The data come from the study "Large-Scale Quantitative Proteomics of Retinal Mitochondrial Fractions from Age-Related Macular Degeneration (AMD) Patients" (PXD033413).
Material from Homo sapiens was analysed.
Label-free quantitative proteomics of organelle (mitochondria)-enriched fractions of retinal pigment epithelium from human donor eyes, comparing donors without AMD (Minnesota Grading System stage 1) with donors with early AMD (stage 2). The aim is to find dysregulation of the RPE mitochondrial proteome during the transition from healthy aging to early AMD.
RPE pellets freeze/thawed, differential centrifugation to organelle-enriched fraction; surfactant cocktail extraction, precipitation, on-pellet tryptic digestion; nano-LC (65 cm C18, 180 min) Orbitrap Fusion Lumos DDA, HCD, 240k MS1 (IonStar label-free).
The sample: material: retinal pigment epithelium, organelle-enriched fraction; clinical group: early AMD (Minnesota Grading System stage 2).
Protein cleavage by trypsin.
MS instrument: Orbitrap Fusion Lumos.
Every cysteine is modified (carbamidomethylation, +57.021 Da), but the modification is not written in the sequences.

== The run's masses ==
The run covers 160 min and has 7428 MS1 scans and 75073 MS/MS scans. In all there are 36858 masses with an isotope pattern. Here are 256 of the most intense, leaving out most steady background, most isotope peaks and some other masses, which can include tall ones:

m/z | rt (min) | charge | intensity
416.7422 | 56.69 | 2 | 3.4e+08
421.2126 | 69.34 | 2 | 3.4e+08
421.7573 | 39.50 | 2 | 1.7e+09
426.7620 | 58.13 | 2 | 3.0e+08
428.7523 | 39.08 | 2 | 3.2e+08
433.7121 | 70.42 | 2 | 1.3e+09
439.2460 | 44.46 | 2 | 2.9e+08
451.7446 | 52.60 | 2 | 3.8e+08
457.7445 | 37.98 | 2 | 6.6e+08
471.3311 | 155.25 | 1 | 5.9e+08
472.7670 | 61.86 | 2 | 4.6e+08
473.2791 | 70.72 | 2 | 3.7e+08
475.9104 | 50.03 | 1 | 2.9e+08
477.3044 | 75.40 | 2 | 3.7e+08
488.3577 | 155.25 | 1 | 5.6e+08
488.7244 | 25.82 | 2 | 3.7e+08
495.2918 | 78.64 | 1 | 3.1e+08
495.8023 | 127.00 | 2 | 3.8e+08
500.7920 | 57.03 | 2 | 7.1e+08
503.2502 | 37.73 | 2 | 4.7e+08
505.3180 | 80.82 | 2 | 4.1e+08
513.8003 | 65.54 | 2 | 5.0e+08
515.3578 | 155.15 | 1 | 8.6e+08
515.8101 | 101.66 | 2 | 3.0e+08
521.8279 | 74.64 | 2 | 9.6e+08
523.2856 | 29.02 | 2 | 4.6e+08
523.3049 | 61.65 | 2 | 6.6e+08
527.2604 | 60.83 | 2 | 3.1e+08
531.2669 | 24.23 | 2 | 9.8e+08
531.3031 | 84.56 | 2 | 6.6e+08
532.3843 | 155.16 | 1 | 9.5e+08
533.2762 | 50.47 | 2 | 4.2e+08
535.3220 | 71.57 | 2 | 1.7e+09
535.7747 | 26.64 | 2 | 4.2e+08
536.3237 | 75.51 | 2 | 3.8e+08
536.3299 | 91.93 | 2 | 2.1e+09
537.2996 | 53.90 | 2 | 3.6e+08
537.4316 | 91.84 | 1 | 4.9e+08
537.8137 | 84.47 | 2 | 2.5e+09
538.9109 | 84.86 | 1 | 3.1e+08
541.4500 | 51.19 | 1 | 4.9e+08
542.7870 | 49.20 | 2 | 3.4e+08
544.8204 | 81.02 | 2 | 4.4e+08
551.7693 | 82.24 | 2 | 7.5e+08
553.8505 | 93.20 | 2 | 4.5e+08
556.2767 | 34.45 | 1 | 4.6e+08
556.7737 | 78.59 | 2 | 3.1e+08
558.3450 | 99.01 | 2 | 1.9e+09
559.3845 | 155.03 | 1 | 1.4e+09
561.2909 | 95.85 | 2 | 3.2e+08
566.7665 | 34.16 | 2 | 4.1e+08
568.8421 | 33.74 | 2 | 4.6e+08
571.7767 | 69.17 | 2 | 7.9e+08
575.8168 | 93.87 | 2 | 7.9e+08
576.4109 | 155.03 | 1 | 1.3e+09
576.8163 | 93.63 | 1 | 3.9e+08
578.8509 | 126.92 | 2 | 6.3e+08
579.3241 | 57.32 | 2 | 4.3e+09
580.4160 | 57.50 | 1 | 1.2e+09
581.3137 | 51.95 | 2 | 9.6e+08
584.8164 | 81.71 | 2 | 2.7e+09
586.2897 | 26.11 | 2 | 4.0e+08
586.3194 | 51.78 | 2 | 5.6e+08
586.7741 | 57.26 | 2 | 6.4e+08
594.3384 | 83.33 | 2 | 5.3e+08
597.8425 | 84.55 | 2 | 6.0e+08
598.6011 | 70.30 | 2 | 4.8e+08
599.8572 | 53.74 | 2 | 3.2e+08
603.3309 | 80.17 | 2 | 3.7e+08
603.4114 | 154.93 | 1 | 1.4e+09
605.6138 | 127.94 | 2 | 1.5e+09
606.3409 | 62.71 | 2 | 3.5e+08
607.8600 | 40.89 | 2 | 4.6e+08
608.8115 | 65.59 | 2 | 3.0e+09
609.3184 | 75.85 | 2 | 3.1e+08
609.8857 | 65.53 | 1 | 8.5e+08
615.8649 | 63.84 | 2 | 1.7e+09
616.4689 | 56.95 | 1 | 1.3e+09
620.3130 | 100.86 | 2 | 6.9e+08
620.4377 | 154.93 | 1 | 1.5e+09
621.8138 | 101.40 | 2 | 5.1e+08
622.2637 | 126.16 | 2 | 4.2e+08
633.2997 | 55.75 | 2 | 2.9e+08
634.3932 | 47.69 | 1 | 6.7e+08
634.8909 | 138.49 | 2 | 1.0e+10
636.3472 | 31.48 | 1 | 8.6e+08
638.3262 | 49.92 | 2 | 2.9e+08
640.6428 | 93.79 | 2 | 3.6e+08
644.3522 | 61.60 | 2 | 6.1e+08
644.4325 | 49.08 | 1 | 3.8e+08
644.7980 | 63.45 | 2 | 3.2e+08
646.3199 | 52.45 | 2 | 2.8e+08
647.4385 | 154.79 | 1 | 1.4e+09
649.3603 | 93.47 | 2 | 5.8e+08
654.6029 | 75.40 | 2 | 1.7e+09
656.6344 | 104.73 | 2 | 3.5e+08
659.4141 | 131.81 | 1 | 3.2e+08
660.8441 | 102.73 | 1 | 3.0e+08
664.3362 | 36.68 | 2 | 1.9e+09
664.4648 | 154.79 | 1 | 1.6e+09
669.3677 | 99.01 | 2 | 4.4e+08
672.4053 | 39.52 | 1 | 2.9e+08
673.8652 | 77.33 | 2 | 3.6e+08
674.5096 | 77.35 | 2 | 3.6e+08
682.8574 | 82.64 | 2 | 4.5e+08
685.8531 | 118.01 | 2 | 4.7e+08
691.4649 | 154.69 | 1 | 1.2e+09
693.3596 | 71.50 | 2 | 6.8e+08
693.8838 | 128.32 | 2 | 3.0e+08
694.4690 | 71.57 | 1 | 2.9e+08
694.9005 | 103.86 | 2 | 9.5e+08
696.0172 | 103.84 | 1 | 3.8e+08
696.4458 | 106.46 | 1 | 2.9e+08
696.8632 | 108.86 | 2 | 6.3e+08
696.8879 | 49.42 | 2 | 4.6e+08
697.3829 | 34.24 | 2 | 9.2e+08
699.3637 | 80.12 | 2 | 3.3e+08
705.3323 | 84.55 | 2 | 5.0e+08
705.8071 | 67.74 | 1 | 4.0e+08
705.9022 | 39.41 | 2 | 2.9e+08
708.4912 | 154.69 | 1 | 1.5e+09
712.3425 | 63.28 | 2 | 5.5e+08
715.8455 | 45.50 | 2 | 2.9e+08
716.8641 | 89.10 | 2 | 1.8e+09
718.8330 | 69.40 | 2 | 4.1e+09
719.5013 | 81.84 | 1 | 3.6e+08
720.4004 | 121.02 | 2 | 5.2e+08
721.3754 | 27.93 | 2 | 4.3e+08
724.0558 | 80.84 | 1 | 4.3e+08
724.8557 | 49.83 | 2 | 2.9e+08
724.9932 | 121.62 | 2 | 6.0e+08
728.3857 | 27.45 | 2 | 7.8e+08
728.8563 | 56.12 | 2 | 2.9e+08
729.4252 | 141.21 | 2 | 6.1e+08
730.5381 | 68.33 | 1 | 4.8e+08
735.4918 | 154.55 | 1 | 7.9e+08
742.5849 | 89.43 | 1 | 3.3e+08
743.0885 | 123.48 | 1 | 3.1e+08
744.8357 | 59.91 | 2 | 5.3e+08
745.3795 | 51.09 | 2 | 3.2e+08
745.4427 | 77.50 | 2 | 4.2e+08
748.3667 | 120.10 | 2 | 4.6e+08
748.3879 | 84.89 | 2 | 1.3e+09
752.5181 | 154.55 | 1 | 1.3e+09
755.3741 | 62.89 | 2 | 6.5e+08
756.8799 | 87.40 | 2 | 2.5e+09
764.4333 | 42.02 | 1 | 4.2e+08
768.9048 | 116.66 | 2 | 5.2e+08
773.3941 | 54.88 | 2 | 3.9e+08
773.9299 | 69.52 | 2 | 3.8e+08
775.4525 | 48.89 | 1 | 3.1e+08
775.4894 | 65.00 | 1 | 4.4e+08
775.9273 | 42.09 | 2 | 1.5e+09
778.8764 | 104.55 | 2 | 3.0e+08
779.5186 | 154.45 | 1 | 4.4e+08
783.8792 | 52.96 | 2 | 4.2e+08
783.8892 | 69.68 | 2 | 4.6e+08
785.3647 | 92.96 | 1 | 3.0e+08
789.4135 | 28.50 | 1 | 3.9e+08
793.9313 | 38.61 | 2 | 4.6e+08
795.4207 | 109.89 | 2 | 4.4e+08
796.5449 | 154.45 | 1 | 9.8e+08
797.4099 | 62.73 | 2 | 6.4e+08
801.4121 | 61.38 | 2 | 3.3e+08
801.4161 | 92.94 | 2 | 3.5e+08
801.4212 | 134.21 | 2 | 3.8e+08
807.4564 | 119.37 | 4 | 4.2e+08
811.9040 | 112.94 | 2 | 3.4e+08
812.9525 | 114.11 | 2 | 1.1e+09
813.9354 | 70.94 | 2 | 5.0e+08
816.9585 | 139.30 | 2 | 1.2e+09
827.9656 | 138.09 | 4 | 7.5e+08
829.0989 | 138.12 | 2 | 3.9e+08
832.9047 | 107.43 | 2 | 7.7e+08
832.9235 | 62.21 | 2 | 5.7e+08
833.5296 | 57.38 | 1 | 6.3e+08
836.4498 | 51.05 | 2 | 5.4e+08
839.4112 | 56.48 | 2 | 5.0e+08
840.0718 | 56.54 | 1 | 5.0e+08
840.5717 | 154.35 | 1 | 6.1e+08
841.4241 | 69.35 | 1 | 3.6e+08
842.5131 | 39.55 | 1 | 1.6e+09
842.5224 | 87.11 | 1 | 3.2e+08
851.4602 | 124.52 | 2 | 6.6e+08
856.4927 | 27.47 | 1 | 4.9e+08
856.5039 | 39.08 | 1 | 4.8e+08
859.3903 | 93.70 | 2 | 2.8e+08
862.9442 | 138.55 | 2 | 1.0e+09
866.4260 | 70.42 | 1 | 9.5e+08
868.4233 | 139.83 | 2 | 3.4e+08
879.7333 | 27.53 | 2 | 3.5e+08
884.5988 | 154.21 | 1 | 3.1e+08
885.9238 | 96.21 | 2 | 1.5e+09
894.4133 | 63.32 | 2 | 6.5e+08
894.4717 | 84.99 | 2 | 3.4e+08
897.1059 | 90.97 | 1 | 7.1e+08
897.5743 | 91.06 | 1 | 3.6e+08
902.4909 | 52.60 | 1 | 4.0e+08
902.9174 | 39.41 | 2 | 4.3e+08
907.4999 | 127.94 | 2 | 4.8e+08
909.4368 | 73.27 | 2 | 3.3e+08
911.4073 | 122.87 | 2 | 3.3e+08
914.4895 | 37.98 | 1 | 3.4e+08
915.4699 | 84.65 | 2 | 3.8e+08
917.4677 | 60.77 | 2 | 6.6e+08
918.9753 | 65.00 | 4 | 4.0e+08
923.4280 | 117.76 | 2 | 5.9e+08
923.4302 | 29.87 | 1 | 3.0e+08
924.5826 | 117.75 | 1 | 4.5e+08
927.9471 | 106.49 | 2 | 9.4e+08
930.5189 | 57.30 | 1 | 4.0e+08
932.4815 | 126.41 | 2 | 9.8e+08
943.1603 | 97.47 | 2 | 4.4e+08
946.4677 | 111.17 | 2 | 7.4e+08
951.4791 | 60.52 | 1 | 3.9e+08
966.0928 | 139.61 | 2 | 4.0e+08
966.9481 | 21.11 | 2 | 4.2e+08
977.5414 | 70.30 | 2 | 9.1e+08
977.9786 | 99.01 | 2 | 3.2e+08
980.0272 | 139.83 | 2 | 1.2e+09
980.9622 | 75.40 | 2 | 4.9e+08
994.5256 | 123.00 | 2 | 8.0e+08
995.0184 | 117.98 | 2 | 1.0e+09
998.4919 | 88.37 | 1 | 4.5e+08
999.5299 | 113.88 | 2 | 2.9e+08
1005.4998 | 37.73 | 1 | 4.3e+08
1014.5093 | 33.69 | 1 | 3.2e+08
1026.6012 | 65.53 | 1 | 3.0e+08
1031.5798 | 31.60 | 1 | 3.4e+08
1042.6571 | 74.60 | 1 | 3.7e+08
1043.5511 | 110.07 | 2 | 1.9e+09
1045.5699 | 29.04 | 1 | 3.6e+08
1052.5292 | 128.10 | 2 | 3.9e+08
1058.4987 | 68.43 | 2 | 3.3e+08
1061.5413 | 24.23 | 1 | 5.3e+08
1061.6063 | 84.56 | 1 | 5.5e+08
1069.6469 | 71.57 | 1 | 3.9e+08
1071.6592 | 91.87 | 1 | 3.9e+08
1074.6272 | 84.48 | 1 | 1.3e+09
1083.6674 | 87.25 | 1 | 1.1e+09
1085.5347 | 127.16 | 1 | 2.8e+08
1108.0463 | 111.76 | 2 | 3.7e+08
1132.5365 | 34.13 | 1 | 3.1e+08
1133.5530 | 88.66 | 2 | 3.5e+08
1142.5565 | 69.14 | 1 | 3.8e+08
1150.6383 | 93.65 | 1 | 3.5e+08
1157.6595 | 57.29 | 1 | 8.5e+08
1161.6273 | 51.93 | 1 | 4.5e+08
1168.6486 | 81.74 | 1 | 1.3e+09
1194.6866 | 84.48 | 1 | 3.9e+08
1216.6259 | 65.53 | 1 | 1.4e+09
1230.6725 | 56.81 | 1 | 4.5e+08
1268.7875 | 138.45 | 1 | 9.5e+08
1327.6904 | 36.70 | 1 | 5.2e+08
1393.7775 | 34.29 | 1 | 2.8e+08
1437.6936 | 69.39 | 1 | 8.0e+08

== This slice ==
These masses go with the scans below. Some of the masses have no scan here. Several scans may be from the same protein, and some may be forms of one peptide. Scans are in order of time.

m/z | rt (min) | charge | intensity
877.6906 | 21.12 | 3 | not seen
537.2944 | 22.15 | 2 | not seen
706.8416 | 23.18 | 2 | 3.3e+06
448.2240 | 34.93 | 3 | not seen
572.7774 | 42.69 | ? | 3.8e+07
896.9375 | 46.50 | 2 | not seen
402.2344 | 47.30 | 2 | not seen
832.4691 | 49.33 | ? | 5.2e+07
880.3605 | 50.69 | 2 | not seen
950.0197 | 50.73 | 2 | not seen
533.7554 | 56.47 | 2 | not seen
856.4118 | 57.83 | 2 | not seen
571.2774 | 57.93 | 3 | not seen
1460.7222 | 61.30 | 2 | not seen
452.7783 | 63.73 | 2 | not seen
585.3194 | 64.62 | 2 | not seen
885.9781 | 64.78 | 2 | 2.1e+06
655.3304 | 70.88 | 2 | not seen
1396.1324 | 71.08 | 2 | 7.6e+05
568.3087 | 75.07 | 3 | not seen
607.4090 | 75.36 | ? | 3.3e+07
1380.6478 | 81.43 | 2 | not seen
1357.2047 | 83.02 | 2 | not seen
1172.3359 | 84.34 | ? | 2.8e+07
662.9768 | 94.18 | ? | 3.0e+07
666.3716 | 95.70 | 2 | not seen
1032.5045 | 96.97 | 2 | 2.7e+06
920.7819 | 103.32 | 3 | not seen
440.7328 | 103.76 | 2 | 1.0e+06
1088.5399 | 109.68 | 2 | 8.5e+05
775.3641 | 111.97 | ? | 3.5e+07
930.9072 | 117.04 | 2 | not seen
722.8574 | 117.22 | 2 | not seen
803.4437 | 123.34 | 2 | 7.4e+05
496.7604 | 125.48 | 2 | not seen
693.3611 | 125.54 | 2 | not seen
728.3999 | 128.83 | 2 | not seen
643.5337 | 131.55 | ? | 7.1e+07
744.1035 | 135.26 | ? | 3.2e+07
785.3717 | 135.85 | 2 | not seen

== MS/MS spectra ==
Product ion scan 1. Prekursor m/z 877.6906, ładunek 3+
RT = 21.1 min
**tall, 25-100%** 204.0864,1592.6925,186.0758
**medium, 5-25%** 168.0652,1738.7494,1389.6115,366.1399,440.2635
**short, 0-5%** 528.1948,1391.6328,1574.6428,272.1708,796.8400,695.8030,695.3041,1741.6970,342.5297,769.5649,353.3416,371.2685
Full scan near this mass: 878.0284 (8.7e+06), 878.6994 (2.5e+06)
Peaks accounted for: -
Putative IDs: no confident match

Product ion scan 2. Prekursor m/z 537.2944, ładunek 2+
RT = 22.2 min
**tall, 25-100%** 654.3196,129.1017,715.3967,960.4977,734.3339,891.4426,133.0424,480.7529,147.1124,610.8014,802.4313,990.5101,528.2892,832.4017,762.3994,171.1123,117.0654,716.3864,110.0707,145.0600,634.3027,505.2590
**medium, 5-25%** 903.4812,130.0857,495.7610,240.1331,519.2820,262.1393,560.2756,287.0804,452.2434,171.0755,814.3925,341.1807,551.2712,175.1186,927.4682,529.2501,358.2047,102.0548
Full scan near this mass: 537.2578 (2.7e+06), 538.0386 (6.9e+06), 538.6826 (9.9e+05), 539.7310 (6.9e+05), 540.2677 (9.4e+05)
Peaks accounted for: 102.0548 -> immonium E, 129.1017 -> y1-18, 130.0857 -> y1-17, 147.1124 -> y1, 171.1123 -> b2, 262.1393 -> y2, 341.1807 -> b4-18, 358.2047 -> y6^2, 452.2434 -> y8^2, 480.7529 -> y9^2, 519.2820 -> y4, 528.2892 -> parent-18^2, 715.3967 -> y6, 802.4313 -> y7, 903.4812 -> y8, 927.4682 -> b9, 960.4977 -> y9
Putative IDs:
- IGTSPVKEDK [99%]
Protein: Inositol 1,4,5-trisphosphate-gated calcium channel ITPR1 (ITPR1, Q14643)
Probably mixed in: GSCSTEVEKETQEK (3+), giving 145.0600 -> b2, 505.2590 -> y4, 634.3027 -> y5, 762.3994 -> y6, 891.4426 -> y7, 990.5101 -> y8

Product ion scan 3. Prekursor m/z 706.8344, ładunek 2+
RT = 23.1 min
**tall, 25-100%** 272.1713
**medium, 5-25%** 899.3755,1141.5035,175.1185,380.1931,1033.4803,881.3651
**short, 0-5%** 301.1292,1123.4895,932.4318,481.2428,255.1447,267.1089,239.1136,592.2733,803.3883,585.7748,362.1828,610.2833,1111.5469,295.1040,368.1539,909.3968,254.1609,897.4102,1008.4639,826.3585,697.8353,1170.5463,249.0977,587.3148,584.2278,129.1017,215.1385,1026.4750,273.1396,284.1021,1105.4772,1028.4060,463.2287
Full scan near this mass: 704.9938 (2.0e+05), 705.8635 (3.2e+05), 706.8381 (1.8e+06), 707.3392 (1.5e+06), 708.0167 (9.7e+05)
Peaks accounted for: 175.1185 -> y1, 215.1385 -> a2, 239.1136 -> internal HT, 249.0977 -> internal EH-18, 254.1609 -> y2-18, 255.1447 -> y2-17, 267.1089 -> internal EH, 272.1713 -> y2, 362.1828 -> b3-18, 368.1539 -> internal EHT, 380.1931 -> b3, 463.2287 -> b4-18, 481.2428 -> b4, 585.7748 -> y10^2, 587.3148 -> y5, 592.2733 -> b5-18, 610.2833 -> b5, 697.8353 -> parent-18^2, 803.3883 -> y7, 826.3585 -> b7, 909.3968 -> b8-18, 932.4318 -> y8, 1008.4639 -> b9-18, 1026.4750 -> b9, 1033.4803 -> y9, 1123.4895 -> b10-18, 1141.5035 -> b10, 1170.5463 -> y10
Putative IDs:
- IEHTETDTVDPR [99%]
Protein: Mechanosensitive cation channel TMEM63B (TMEM63B, Q5T3F8)

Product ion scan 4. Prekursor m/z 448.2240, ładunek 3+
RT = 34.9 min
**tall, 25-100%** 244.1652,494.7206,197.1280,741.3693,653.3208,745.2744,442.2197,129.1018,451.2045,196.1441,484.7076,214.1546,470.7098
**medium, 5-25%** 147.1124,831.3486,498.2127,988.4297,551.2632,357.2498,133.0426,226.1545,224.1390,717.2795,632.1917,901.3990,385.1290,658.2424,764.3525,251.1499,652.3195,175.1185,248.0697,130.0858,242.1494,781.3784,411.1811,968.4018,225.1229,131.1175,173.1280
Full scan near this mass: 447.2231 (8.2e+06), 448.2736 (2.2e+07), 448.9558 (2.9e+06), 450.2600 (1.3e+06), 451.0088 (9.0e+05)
Peaks accounted for: 129.1018 -> y1-18, 130.0858 -> y1-17, 133.0426 -> immonium C(cam), 147.1124 -> y1, 214.1546 -> a2, 224.1390 -> b2-18, 225.1229 -> b2-17, 226.1545 -> y2-18, 242.1494 -> b2, 244.1652 -> y2, 248.0697 -> internal SC, 251.1499 -> internal HL, 357.2498 -> y3, 385.1290 -> internal SCH, 411.1811 -> internal CHL, 442.2197 -> parent-18^3, 451.2045 -> y7^2, 484.7076 -> b8-18^2, 494.7206 -> y8^2, 498.2127 -> internal SCHL, 551.2632 -> y9^2, 741.3693 -> y6, 831.3486 -> b7-18, 901.3990 -> y7, 968.4018 -> b8-18, 988.4297 -> y8
Putative IDs:
- QLLSCSCHLPK [99%]
Protein: Zinc transporter ZIP12 (SLC39A12, Q504Y0)

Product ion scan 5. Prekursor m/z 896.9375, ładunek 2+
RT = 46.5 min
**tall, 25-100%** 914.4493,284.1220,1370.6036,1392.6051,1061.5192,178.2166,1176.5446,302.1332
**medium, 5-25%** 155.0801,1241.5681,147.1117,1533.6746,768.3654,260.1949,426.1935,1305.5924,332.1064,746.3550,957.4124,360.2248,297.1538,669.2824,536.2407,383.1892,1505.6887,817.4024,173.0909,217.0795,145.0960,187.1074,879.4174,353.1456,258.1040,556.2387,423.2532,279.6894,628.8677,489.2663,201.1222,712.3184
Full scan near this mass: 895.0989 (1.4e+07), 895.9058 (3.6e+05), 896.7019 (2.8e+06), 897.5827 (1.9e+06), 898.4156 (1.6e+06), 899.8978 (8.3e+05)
Peaks accounted for: 147.1117 -> y1, 260.1949 -> y2, 423.2532 -> y3, 536.2407 -> b9^2, 957.4124 -> b8, 1241.5681 -> b11, 1370.6036 -> b12, 1533.6746 -> b13
Putative IDs:
- IEQEARDDNVAEYLK [90%]
Protein: Transmembrane and coiled-coil domains protein 2 (TMCC2, O75069)
Probably mixed in: ATEVSEDFPAQEENVK (2+), giving 173.0909 -> b2, 302.1332 -> b3, 489.2663 -> y4, 817.4024 -> y7, 914.4493 -> y8, 1061.5192 -> y9, 1176.5446 -> y10, 1305.5924 -> y11

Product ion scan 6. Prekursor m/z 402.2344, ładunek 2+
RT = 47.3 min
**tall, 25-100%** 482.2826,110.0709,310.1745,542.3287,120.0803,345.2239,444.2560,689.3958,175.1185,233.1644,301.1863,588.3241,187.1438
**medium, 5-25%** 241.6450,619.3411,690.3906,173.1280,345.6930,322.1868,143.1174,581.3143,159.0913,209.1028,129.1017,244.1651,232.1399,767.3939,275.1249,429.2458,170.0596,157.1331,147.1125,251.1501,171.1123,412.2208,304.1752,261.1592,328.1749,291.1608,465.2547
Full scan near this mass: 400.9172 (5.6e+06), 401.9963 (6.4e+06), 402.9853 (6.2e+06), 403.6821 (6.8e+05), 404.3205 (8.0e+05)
Peaks accounted for: 110.0709 -> immonium H, 143.1174 -> internal LG-28, 157.1331 -> a2, 171.1123 -> internal LG, 175.1185 -> y1, 232.1399 -> y2, 241.6450 -> y4^2, 251.1501 -> internal LH, 275.1249 -> internal HH, 304.1752 -> b3-18, 310.1745 -> y5^2, 322.1868 -> b3, 345.2239 -> y3, 465.2547 -> y4-17, 482.2826 -> y4, 619.3411 -> y5
Putative IDs:
- ALHHLGR [98%]
Protein: Leucine-rich repeat and guanylate kinase domain-containing protein (LRGUK, Q96M69)

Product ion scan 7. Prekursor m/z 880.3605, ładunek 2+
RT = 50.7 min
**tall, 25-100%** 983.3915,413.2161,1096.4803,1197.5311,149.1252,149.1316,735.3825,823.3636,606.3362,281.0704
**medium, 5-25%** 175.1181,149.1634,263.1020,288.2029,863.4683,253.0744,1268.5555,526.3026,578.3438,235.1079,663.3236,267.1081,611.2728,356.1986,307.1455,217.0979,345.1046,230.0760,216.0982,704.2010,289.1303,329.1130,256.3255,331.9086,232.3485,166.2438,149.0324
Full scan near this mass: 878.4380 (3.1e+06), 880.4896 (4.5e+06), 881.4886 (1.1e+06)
Peaks accounted for: 175.1181 -> y1, 230.0760 -> internal DGG, 235.1079 -> a2, 263.1020 -> b2, 288.2029 -> y2, 345.1046 -> internal DGGD, 663.3236 -> y6, 823.3636 -> y7, 983.3915 -> y8, 1096.4803 -> y9, 1197.5311 -> y10, 1268.5555 -> y11
Putative IDs:
- FDGGDATICCGSCALR [99%]
Protein: Protein shisa-2 homolog (SHISA2, Q6UWI4)

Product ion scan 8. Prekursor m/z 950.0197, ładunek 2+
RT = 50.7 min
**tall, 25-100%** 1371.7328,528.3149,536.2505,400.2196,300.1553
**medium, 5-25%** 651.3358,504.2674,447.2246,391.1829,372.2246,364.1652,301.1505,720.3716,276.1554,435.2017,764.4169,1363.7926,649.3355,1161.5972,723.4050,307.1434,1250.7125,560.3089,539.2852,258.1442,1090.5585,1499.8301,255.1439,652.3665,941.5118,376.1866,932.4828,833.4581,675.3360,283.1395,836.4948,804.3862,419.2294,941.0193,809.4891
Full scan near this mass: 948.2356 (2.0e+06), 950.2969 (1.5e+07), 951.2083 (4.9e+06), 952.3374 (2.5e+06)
Peaks accounted for: 283.1395 -> b3-18, 301.1505 -> b3, 307.1434 -> y2, 364.1652 -> y3, 372.2246 -> a4, 400.2196 -> b4, 435.2017 -> y4, 528.3149 -> b5, 536.2505 -> y5, 539.2852 -> internal PLAEQ, 649.3355 -> y6, 652.3665 -> internal PLAEQI, 720.3716 -> y7, 809.4891 -> b8, 833.4581 -> y8, 941.0193 -> parent-18^2, 941.5118 -> parent-17^2, 1090.5585 -> y10, 1161.5972 -> y11, 1250.7125 -> b12, 1363.7926 -> b13, 1371.7328 -> y13, 1499.8301 -> y14
Putative IDs:
- KGDVKPLAEQIAITAGCK [99%]
Protein: Liver carboxylesterase 1 (CES1, P23141)

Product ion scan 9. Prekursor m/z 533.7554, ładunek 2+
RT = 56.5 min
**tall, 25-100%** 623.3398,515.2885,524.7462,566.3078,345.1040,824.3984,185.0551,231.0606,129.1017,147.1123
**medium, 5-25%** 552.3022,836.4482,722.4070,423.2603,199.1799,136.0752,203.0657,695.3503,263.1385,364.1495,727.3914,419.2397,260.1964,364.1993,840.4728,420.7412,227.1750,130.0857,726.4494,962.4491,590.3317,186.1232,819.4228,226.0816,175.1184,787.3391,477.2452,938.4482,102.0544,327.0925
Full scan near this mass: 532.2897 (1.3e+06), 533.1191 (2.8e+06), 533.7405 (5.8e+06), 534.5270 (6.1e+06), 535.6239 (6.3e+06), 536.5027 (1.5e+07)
Against scan 5, the neutral mass is about 726.36 Da lighter. The peaks in common include scan 5's y1, y2 and y3.
Peaks accounted for: 102.0544 -> immonium E, 129.1017 -> y1-18, 130.0857 -> y1-17, 136.0752 -> immonium Y, 147.1123 -> y1, 203.0657 -> a2, 231.0606 -> b2, 260.1964 -> y2, 327.0925 -> b3-18, 345.1040 -> b3, 364.1495 -> internal AEY, 423.2603 -> y3, 524.7462 -> parent-18^2, 552.3022 -> y4, 623.3398 -> y5, 722.4070 -> y6, 819.4228 -> y7-17, 836.4482 -> y7
Putative IDs:
- DDNVAEYLK [99%]
Protein: Transmembrane and coiled-coil domains protein 2 (TMCC2, O75069) (or a close relative)

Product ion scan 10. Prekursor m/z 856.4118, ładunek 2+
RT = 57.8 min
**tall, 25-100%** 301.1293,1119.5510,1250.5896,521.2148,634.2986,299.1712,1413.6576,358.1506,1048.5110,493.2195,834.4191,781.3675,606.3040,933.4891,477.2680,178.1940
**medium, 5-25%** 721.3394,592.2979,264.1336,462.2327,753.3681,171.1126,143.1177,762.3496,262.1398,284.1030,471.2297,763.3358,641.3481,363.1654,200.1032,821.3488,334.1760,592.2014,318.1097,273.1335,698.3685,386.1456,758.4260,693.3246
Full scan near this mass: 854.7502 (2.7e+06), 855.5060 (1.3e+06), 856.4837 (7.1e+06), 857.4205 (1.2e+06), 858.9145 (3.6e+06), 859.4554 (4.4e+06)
Peaks accounted for: 143.1177 -> a2, 171.1126 -> b2, 200.1032 -> internal AQ, 262.1398 -> y2, 299.1712 -> b3, 318.1097 -> internal MAD, 363.1654 -> internal AQY, 462.2327 -> b4, 477.2680 -> y4, 592.2979 -> y5, 721.3394 -> y6, 762.3496 -> y13-18^2, 834.4191 -> y7, 933.4891 -> y8, 1048.5110 -> y9, 1119.5510 -> y10, 1250.5896 -> y11, 1413.6576 -> y12
Putative IDs:
- VAQYMADVLEDSKDK [99%]
Protein: V-type proton ATPase subunit C 1 (ATP6V1C1, P21283)

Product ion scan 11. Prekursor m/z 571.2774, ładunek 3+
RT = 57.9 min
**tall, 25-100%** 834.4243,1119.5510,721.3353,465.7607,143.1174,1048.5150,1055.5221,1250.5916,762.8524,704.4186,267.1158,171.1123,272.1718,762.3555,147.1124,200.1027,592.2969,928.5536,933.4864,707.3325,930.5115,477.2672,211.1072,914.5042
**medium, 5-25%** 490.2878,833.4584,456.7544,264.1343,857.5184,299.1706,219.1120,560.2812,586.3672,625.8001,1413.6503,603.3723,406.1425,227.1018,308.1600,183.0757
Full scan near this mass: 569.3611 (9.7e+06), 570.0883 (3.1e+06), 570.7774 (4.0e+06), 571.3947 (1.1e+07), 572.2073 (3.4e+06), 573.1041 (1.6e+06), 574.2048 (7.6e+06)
Same neutral mass as scan 10, at another charge and at about the same time. Shared peaks include scan 10's y5, y6, y7, y8, y9, y10, y11 and y12.
Peaks accounted for: 143.1174 -> a2, 147.1124 -> y1, 171.1123 -> b2, 200.1027 -> internal AQ, 299.1706 -> b3, 477.2672 -> y4, 560.2812 -> y10^2, 592.2969 -> y5, 625.8001 -> y11^2, 707.3325 -> y12^2, 721.3353 -> y6, 762.3555 -> y13-18^2, 762.8524 -> y13-17^2, 834.4243 -> y7, 933.4864 -> y8, 1048.5150 -> y9, 1119.5510 -> y10, 1250.5916 -> y11, 1413.6503 -> y12
Putative IDs:
- VAQYMADVLEDSKDK [99%]
Protein: V-type proton ATPase subunit C 1 (ATP6V1C1, P21283)

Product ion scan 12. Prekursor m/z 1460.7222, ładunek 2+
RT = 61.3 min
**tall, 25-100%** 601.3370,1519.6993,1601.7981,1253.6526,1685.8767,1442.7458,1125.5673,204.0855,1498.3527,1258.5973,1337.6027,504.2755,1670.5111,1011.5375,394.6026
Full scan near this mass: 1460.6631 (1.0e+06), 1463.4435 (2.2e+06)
Peaks accounted for: 504.2755 -> y4, 601.3370 -> y5, 1125.5673 -> b10, 1253.6526 -> b11
Putative IDs:
- HTEAPLYVVDKPVPEESEGPGSPPPYK at M+1 [60%]
Protein: Inactive tyrosine-protein kinase 7 (PTK7, Q13308), if the peptide is right

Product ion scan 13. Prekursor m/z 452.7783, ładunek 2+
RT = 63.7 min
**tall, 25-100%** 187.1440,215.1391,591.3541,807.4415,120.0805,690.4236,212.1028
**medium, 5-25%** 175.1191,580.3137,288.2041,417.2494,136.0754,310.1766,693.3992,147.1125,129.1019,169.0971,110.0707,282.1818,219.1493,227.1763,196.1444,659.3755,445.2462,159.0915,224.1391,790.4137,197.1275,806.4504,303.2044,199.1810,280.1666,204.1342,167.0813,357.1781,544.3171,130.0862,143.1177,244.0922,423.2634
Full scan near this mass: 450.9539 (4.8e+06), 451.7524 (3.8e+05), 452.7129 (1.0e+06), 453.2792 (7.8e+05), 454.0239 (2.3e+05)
Peaks accounted for: 129.1019 -> y1-18, 130.0862 -> y1-17, 136.0754 -> immonium Y, 147.1125 -> y1, 169.0971 -> internal PA, 187.1440 -> a2, 197.1275 -> b2-18, 215.1391 -> b2, 282.1818 -> internal PAL, 310.1766 -> y2, 423.2634 -> y3, 445.2462 -> internal PALY, 591.3541 -> y5, 690.4236 -> y6
Putative IDs:
- TLVPALYK [99%]
Protein: Hyccin 2 (HYCC2, Q8IXS8)

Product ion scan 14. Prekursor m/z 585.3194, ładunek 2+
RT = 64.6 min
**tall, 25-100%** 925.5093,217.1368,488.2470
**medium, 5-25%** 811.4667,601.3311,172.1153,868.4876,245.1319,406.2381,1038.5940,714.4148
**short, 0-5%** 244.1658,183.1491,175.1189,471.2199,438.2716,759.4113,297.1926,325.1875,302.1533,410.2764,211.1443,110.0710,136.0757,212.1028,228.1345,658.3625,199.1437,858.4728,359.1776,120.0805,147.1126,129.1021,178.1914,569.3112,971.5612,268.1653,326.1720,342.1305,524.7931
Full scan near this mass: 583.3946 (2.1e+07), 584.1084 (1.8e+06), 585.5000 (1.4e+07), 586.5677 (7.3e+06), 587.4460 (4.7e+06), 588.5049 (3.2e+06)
Peaks accounted for: 175.1189 -> y1, 183.1491 -> internal PI-28, 211.1443 -> internal PI, 212.1028 -> internal GGP, 217.1368 -> a2, 228.1345 -> internal IGG, 245.1319 -> b2, 268.1653 -> internal GPI, 302.1533 -> b3, 325.1875 -> internal IGGP, 359.1776 -> b4, 406.2381 -> y7^2, 471.2199 -> y4-17, 488.2470 -> y4, 569.3112 -> b6, 601.3311 -> y5, 714.4148 -> y6, 811.4667 -> y7, 868.4876 -> y8, 925.5093 -> y9, 1038.5940 -> y10
Putative IDs:
- MIGGPILPSER [99%]
Protein: Alpha-aminoadipic semialdehyde dehydrogenase (ALDH7A1, P49419)

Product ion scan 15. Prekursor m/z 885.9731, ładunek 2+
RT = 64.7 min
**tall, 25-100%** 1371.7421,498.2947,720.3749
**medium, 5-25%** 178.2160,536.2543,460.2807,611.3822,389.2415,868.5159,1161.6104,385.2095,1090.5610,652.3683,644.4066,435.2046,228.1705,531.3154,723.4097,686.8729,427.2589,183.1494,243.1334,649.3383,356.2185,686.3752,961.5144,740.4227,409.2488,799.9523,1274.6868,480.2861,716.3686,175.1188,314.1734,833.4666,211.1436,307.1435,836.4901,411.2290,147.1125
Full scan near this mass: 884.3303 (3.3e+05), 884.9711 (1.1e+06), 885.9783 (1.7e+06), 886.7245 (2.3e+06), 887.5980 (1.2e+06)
Relative to scan 8, the neutral mass is about 128.09 Da lighter. Recurring here: that scan's y4, y5, y6, y7, y8, y10, y11 and y13.
Peaks accounted for: 147.1125 -> y1, 183.1494 -> internal PL-28, 211.1436 -> internal PL, 228.1705 -> internal VK, 307.1435 -> y2, 314.1734 -> internal LAE, 411.2290 -> internal PLAE, 435.2046 -> y4, 536.2543 -> y5, 649.3383 -> y6, 652.3683 -> internal PLAEQI, 686.3752 -> y13^2, 686.8729 -> y13^2 isotope, 720.3749 -> y7, 799.9523 -> y15^2, 833.4666 -> y8, 961.5144 -> y9, 1090.5610 -> y10, 1161.6104 -> y11, 1274.6868 -> y12, 1371.7421 -> y13
Putative IDs:
- GDVKPLAEQIAITAGCK [99%]
Protein: Liver carboxylesterase 1 (CES1, P23141)

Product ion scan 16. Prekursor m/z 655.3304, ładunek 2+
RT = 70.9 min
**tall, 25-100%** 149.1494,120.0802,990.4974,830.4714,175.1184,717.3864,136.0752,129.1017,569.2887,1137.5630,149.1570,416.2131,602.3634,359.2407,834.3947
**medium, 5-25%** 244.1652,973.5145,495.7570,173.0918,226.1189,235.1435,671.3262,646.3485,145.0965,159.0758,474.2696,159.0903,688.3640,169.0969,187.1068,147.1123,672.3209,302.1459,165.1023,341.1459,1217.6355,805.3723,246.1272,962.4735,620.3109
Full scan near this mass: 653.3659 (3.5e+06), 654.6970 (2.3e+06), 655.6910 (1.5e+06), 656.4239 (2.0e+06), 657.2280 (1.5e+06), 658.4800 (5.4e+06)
Peaks accounted for: 120.0802 -> immonium F, 145.0965 -> a2, 173.0918 -> b2, 175.1184 -> y1, 302.1459 -> b3-18, 359.2407 -> y3, 474.2696 -> y4, 495.7570 -> y8^2, 569.2887 -> y9^2, 602.3634 -> y5, 717.3864 -> y6, 830.4714 -> y7, 990.4974 -> y8, 1137.5630 -> y9
Putative IDs:
- ATFCLDKDALR [99%]
Protein: Membrane-associated progesterone receptor component 2 (PGRMC2, O15173)

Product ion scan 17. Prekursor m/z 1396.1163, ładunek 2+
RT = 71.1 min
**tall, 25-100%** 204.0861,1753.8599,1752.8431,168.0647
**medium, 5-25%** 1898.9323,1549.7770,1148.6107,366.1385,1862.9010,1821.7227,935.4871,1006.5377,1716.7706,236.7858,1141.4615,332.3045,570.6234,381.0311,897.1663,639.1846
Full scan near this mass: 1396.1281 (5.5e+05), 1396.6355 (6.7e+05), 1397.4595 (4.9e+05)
Peaks accounted for: 168.0647 -> HexNAc-2H2O, 204.0861 -> HexNAc, 366.1385 -> HexHexNAc, 935.4871 -> y9, 1006.5377 -> y10, 1148.6107 -> y12, 1549.7770 -> Y0, 1752.8431 -> Y1, 1753.8599 -> Y1 isotope, 1898.9323 -> Y1+Fuc
Putative IDs:
- N(HexNAc3Hex3Fuc1)WTAAASPSAVFATR [90%]
Protein: Selenoprotein N (SELENON, Q9NZV5)

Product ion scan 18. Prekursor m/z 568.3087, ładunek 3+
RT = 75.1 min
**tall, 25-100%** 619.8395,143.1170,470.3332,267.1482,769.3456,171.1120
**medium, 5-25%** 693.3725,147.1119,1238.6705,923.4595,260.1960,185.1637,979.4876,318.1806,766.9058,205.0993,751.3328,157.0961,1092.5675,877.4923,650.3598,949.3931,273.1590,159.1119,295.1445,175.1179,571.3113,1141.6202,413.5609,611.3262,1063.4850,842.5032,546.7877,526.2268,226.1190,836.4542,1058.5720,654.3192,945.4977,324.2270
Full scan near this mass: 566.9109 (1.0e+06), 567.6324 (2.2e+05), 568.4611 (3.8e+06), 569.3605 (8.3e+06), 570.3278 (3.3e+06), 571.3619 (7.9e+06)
Peaks accounted for: 143.1170 -> a2, 147.1119 -> y1, 171.1120 -> b2, 260.1960 -> y2, 267.1482 -> internal FF-28, 295.1445 -> internal FF, 318.1806 -> b3, 324.2270 -> internal PLL, 470.3332 -> y4, 526.2268 -> internal PGNQE, 571.3113 -> y10^2, 611.3262 -> y11-17^2, 619.8395 -> y11^2, 654.3192 -> internal PGNQEK, 693.3725 -> y12^2, 766.9058 -> y13^2, 842.5032 -> y7, 1141.6202 -> y10, 1238.6705 -> y11
Putative IDs:
- AVFFPGNQEKDPLLK [99%]
Protein: Transmembrane glycoprotein NMB (GPNMB, Q14956)

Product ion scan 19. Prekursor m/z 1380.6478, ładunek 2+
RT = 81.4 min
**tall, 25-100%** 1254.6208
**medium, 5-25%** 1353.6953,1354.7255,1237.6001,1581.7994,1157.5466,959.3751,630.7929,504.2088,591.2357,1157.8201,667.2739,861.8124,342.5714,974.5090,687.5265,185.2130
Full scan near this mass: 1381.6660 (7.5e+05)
Peaks accounted for: 504.2088 -> internal PYQD, 667.2739 -> internal PYQDY, 1157.5466 -> y19^2, 1237.6001 -> y11-17, 1254.6208 -> y11, 1353.6953 -> y12, 1581.7994 -> y14
Putative IDs:
- VYSPYQDYYEVVPPNAHEATYVR [60%]
Protein: Pleckstrin homology domain-containing family B member 1 (PLEKHB1, Q9UF11), if the peptide is right

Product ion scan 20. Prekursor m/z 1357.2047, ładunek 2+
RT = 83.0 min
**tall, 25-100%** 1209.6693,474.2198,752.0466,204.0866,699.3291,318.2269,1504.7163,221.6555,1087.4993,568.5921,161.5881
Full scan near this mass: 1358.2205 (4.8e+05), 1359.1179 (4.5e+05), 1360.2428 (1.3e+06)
Peaks accounted for: 474.2198 -> y4, 699.3291 -> y7, 1209.6693 -> b11, 1504.7163 -> y15
Putative IDs:
- KPPSVTPIFLEPPPKEEGAPGAPEQT [60%]
Protein: Protein O-linked-mannose beta-1,2-N-acetylglucosaminyltransferase 1 (POMGNT1, Q8WZA1), if the peptide is right

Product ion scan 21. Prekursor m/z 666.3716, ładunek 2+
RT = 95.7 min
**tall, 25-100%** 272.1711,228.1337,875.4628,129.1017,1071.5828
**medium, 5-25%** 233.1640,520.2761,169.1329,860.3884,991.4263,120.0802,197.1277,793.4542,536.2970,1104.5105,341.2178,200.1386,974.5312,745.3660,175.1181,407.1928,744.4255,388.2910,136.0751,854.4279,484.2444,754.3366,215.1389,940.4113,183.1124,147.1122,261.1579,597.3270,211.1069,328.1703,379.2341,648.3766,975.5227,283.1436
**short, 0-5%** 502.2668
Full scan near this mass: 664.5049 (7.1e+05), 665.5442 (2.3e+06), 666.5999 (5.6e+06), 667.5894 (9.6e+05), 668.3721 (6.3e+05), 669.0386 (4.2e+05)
Peaks accounted for: 120.0802 -> immonium F, 129.1017 -> y1-18, 147.1122 -> y1, 233.1640 -> a2, 261.1579 -> b2, 328.1703 -> internal PVM, 536.2970 -> y9^2, 744.4255 -> y6, 875.4628 -> y7, 974.5312 -> y8, 1071.5828 -> y9
Putative IDs:
- FIPVMVQQLEK [99%]
Protein: Thioredoxin reductase 3 (TXNRD3, Q86VQ6)

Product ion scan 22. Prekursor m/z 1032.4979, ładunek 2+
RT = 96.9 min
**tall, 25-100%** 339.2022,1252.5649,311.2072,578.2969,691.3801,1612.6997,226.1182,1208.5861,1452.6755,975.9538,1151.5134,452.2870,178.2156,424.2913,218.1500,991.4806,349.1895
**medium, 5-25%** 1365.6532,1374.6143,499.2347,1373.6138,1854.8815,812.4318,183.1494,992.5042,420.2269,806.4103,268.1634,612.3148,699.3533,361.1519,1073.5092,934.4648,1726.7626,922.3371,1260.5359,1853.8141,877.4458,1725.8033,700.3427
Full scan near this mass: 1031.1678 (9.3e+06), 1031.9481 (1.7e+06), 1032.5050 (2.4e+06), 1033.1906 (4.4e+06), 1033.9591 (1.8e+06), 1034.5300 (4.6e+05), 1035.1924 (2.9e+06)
Peaks accounted for: 183.1494 -> a2, 218.1500 -> y2, 226.1182 -> internal PGA, 268.1634 -> b3, 311.2072 -> a4, 339.2022 -> b4, 349.1895 -> y3, 361.1519 -> internal ICS, 420.2269 -> y4, 424.2913 -> a5, 452.2870 -> b5, 499.2347 -> internal PGAIC, 578.2969 -> y6, 612.3148 -> b6, 691.3801 -> y7, 699.3533 -> b7, 806.4103 -> y8, 812.4318 -> b8, 877.4458 -> y9, 934.4648 -> y10, 975.9538 -> y20^2, 991.4806 -> y11, 1073.5092 -> b10, 1151.5134 -> y12, 1252.5649 -> y13, 1365.6532 -> y14, 1373.6138 -> b14, 1374.6143 -> b14 isotope, 1452.6755 -> y15, 1612.6997 -> y16, 1725.8033 -> y17
Putative IDs:
- LPGAICSLTCGGADIGTAMAK [99%]
Protein: Alpha-aminoadipic semialdehyde dehydrogenase (ALDH7A1, P49419)

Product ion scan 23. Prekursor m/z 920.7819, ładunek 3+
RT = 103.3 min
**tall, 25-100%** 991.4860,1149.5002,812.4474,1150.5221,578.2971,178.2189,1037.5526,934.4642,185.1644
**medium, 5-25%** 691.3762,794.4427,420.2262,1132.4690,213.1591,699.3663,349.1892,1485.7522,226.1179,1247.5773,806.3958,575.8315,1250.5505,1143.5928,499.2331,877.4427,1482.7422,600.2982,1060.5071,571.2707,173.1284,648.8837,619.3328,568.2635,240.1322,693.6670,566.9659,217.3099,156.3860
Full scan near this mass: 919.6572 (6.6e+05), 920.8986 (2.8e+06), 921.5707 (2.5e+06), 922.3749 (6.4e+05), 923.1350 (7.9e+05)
Peaks accounted for: 185.1644 -> a2, 213.1591 -> b2, 349.1892 -> y3, 420.2262 -> y4, 571.2707 -> b5, 578.2971 -> y6, 691.3762 -> y7, 699.3663 -> b6, 794.4427 -> b7-18, 812.4474 -> b7, 877.4427 -> y9, 934.4642 -> y10, 991.4860 -> y11
Putative IDs:
- VLEDNKLP(ox)GAICSLT(-h2o)CGGADIGTAMAK [40%]
Protein: Alpha-aminoadipic semialdehyde dehydrogenase (ALDH7A1, P49419), if the peptide is right

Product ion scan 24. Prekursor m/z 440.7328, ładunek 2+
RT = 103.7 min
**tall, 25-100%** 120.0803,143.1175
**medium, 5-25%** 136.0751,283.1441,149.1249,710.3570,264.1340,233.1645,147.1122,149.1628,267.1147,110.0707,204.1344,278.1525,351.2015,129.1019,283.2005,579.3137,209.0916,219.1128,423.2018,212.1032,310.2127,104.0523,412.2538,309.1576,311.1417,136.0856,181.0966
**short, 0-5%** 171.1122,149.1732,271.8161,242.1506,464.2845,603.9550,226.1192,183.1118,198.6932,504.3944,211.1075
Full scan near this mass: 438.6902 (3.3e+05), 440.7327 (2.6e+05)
Peaks accounted for: 104.0523 -> immonium M, 120.0803 -> immonium F, 129.1019 -> y1-18, 143.1175 -> a2, 147.1122 -> y1, 171.1122 -> b2, 204.1344 -> y2, 351.2015 -> y3, 464.2845 -> y4, 579.3137 -> y5, 710.3570 -> y6
Putative IDs:
- GLMDIFGK [99%]
Protein: Ras association domain-containing protein 8 (RASSF8, Q8NHQ8)

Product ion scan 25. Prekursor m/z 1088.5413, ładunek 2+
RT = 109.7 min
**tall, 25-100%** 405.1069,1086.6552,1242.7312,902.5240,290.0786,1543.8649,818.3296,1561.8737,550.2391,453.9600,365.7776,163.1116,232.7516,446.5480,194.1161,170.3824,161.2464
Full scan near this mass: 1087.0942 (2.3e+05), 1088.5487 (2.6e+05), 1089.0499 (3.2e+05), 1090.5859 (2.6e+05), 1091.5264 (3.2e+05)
Peaks accounted for: 290.0786 -> b2, 405.1069 -> b3, 902.5240 -> y9, 1086.6552 -> y11, 1242.7312 -> y13, 1543.8649 -> y16
Putative IDs:
- CEDVETAEGVALTVTGVAQVK [90%]
Protein: Flotillin-2 (FLOT2, Q14254)

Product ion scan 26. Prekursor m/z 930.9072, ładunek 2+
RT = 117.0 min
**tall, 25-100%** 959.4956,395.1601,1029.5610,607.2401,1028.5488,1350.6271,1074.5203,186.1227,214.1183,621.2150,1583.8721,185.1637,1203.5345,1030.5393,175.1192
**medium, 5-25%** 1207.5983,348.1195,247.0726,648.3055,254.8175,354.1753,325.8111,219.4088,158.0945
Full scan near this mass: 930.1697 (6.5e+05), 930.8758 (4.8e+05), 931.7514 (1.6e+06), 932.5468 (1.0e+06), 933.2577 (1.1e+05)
Peaks accounted for: 158.0945 -> y1-17, 175.1192 -> y1, 247.0726 -> b2, 348.1195 -> b3, 648.3055 -> y5, 959.4956 -> y8, 1074.5203 -> y9, 1350.6271 -> y11
Putative IDs:
- MDTYFEDPLTFNPDR [99%]
Protein: Cholesterol 24-hydroxylase (CYP46A1, Q9Y6A2)

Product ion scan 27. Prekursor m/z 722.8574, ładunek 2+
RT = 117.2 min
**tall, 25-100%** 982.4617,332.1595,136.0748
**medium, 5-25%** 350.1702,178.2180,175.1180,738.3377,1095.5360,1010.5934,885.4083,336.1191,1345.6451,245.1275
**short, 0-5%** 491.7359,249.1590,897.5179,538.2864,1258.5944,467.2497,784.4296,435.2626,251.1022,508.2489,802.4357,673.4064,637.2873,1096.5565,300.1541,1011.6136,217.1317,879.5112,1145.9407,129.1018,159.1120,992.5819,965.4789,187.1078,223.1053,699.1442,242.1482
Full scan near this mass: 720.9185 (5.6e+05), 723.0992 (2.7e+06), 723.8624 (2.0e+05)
Peaks accounted for: 136.0748 -> immonium Y, 159.1120 -> a2, 175.1180 -> y1, 187.1078 -> b2, 217.1317 -> internal PF-28, 223.1053 -> internal SY-28, 245.1275 -> internal PF, 251.1022 -> internal SY, 332.1595 -> b3-18, 350.1702 -> b3, 491.7359 -> y8^2, 508.2489 -> y4, 637.2873 -> y5, 738.3377 -> y6, 885.4083 -> y7, 982.4617 -> y8, 1095.5360 -> y9, 1258.5944 -> y10, 1345.6451 -> y11
Putative IDs:
- VSYLPFTEAFDR [99%]
Protein: Selenoprotein N (SELENON, Q9NZV5)

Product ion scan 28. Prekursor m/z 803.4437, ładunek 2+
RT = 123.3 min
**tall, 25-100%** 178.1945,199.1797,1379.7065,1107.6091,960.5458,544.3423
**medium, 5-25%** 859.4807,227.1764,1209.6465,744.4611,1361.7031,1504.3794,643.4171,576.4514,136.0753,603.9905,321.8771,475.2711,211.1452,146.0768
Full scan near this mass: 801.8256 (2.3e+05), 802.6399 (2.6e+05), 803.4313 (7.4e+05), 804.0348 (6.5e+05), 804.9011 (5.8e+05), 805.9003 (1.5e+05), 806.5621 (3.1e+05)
Peaks accounted for: 199.1797 -> a2, 227.1764 -> b2, 544.3423 -> y5, 643.4171 -> y6, 744.4611 -> y7, 859.4807 -> y8, 960.5458 -> y9, 1107.6091 -> y10, 1361.7031 -> y13-18, 1379.7065 -> y13
Putative IDs:
- ILGNTFTDTVGNILK [99%]
Protein: HEAT repeat-containing protein 5A (HEATR5A, Q86XA9)

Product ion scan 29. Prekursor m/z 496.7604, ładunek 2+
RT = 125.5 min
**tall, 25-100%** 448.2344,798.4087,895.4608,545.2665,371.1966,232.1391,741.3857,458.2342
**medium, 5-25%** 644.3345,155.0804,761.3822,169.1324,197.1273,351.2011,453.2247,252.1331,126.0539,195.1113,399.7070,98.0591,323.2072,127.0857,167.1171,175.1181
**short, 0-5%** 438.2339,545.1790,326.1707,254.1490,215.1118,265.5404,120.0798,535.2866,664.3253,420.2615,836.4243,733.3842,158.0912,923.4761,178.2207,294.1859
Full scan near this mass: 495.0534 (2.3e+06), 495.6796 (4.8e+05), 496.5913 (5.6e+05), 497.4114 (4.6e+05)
Peaks accounted for: 127.0857 -> internal PG-28, 155.0804 -> internal PG, 158.0912 -> y1-17, 167.1171 -> a2, 169.1324 -> internal PV-28, 175.1181 -> y1, 195.1113 -> b2, 197.1273 -> internal PV, 215.1118 -> y2-17, 232.1391 -> y2, 252.1331 -> b3, 254.1490 -> internal GPV, 351.2011 -> internal PGPV, 371.1966 -> y7^2, 399.7070 -> y8^2, 438.2339 -> internal PGPVS, 448.2344 -> y9^2, 458.2342 -> y4, 535.2866 -> b6, 545.2665 -> y5, 644.3345 -> y6, 733.3842 -> a8, 741.3857 -> y7, 761.3822 -> b8, 798.4087 -> y8, 895.4608 -> y9
Putative IDs:
- PPGPVSPEGR [99%]
Protein: ADP-dependent glucokinase (ADPGK, Q9BRR6)

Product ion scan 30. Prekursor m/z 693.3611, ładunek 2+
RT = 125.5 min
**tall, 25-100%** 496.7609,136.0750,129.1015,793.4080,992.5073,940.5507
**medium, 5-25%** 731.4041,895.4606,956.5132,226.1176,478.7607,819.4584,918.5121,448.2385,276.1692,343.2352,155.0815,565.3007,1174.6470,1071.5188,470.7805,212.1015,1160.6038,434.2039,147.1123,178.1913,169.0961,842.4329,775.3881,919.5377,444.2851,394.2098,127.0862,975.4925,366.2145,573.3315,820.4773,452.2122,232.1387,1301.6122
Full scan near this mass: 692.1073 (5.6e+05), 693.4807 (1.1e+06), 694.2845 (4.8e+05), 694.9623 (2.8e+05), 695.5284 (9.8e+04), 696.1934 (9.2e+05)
Relative to scan 29, the neutral mass is about 393.20 Da heavier. The peaks in common include scan 29's y2, y9 and y9^2.
Peaks accounted for: 127.0862 -> a2, 155.0815 -> b2, 226.1176 -> b3, 232.1387 -> y2, 366.2145 -> a5, 394.2098 -> b5, 448.2385 -> y9^2, 496.7609 -> y10^2, 895.4606 -> y9, 975.4925 -> y10-17, 992.5073 -> y10, 1160.6038 -> y12
Putative IDs:
- GPAPAPPGPVSPEGR [80%]
Protein: ADP-dependent glucokinase (ADPGK, Q9BRR6), if the peptide is right

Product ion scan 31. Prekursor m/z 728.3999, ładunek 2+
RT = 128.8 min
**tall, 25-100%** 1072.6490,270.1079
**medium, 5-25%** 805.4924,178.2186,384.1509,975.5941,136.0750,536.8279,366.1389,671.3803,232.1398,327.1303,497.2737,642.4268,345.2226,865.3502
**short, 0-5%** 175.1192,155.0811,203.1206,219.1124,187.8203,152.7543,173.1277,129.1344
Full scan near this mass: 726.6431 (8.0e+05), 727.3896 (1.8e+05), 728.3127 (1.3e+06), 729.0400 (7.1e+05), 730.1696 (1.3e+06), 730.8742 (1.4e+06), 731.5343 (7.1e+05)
Peaks accounted for: 136.0750 -> immonium Y, 155.0811 -> internal GP, 175.1192 -> y1, 232.1398 -> y2, 270.1079 -> internal PGD, 327.1303 -> internal GPGD, 345.2226 -> y3, 366.1389 -> b5-18, 384.1509 -> b5, 536.8279 -> y10^2, 642.4268 -> y6, 671.3803 -> y13^2, 805.4924 -> y7, 975.5941 -> y9, 1072.6490 -> y10
Putative IDs:
- GGPGDPGLYLALLGR [99%]
Protein: Neuferricin (CYB5D2, Q8WUJ1)

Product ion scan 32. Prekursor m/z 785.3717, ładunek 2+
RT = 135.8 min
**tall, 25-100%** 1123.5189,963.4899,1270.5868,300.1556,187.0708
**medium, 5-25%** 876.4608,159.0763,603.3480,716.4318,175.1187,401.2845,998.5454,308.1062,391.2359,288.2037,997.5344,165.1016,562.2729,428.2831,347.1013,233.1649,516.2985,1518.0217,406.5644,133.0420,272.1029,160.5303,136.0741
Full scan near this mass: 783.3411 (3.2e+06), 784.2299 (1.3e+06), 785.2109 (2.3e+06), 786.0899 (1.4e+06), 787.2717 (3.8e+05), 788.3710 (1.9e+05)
Peaks accounted for: 133.0420 -> immonium C(cam), 159.0763 -> a2, 175.1187 -> y1, 187.0708 -> b2, 288.2037 -> y2, 300.1556 -> b3, 308.1062 -> internal FC, 401.2845 -> y3, 562.2729 -> y9^2, 603.3480 -> y5, 716.4318 -> y6, 876.4608 -> y7, 963.4899 -> y8, 1123.5189 -> y9, 1270.5868 -> y10
Putative IDs:
- DALFCSCLSDILR [99%]
Protein: Rho-related BTB domain-containing protein 3 (RHOBTB3, O94955)

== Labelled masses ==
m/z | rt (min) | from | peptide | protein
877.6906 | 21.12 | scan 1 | no label | -
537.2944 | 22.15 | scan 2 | IGTSPVKEDK | ITPR1
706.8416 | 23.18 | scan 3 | IEHTETDTVDPR | TMEM63B
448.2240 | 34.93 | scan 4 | QLLSCSCHLPK | SLC39A12
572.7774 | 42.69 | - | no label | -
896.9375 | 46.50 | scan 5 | IEQEARDDNVAEYLK | TMCC2
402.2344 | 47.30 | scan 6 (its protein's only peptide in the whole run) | ALHHLGR | LRGUK (rests on one peptide)
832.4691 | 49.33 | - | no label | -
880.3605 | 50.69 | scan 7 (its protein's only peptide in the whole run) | FDGGDATICCGSCALR | SHISA2 (rests on one peptide)
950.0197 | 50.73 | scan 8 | KGDVKPLAEQIAITAGCK | CES1
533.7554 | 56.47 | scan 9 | DDNVAEYLK | TMCC2 (or a close relative)
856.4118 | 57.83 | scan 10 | VAQYMADVLEDSKDK | ATP6V1C1
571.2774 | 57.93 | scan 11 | VAQYMADVLEDSKDK | ATP6V1C1
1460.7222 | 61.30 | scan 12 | HTEAPLYVVDKPVPEESEGPGSPPPYK at M+1 (uncertain) | PTK7, if the peptide is right
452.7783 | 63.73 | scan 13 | TLVPALYK | HYCC2
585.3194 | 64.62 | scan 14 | MIGGPILPSER | ALDH7A1
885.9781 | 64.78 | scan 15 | GDVKPLAEQIAITAGCK | CES1
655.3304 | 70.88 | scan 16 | ATFCLDKDALR | PGRMC2
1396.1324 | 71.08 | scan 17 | N(HexNAc3Hex3Fuc1)WTAAASPSAVFATR | SELENON
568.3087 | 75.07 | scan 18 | AVFFPGNQEKDPLLK | GPNMB
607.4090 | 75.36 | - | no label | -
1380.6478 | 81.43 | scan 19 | VYSPYQDYYEVVPPNAHEATYVR (uncertain) | PLEKHB1, if the peptide is right
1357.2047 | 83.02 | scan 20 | KPPSVTPIFLEPPPKEEGAPGAPEQT (uncertain) | POMGNT1, if the peptide is right
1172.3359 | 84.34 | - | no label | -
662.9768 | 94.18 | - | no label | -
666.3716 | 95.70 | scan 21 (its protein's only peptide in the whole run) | FIPVMVQQLEK | TXNRD3 (rests on one peptide)
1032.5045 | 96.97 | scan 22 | LPGAICSLTCGGADIGTAMAK | ALDH7A1
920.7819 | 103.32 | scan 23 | VLEDNKLP(ox)GAICSLT(-h2o)CGGADIGTAMAK (only a guess) | ALDH7A1, if the peptide is right
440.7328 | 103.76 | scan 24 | GLMDIFGK | RASSF8
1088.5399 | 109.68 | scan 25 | CEDVETAEGVALTVTGVAQVK | FLOT2
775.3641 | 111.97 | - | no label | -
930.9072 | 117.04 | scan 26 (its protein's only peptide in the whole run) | MDTYFEDPLTFNPDR | CYP46A1 (rests on one peptide)
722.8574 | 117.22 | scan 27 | VSYLPFTEAFDR | SELENON
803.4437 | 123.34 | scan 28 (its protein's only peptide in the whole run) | ILGNTFTDTVGNILK | HEATR5A (rests on one peptide)
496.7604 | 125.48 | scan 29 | PPGPVSPEGR | ADPGK
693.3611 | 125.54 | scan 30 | GPAPAPPGPVSPEGR (uncertain) | ADPGK, if the peptide is right
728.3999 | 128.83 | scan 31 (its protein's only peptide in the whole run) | GGPGDPGLYLALLGR | CYB5D2 (rests on one peptide)
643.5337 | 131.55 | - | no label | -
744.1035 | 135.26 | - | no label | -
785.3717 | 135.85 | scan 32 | DALFCSCLSDILR | RHOBTB3

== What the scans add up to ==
- Scans 5 and 9: 2 peptides of Transmembrane and coiled-coil domains protein 2 (TMCC2, O75069). These scans cover residues 305-319 of its 709 residues. 1 of the peptides could also come from a close relative.
- Scans 8 and 15: 2 peptides of Liver carboxylesterase 1 (CES1, P23141). These scans cover residues 258-275 of its 567 residues.
- Scans 14 and 22: 2 peptides of Alpha-aminoadipic semialdehyde dehydrogenase (ALDH7A1, P49419). These scans cover residues 163-173 and 243-263 of its 539 residues. Scan 23 may belong here too.
- Scans 17 and 27: 2 peptides of Selenoprotein N (SELENON, Q9NZV5). These scans cover residues 190-204 and 428-439 of its 590 residues.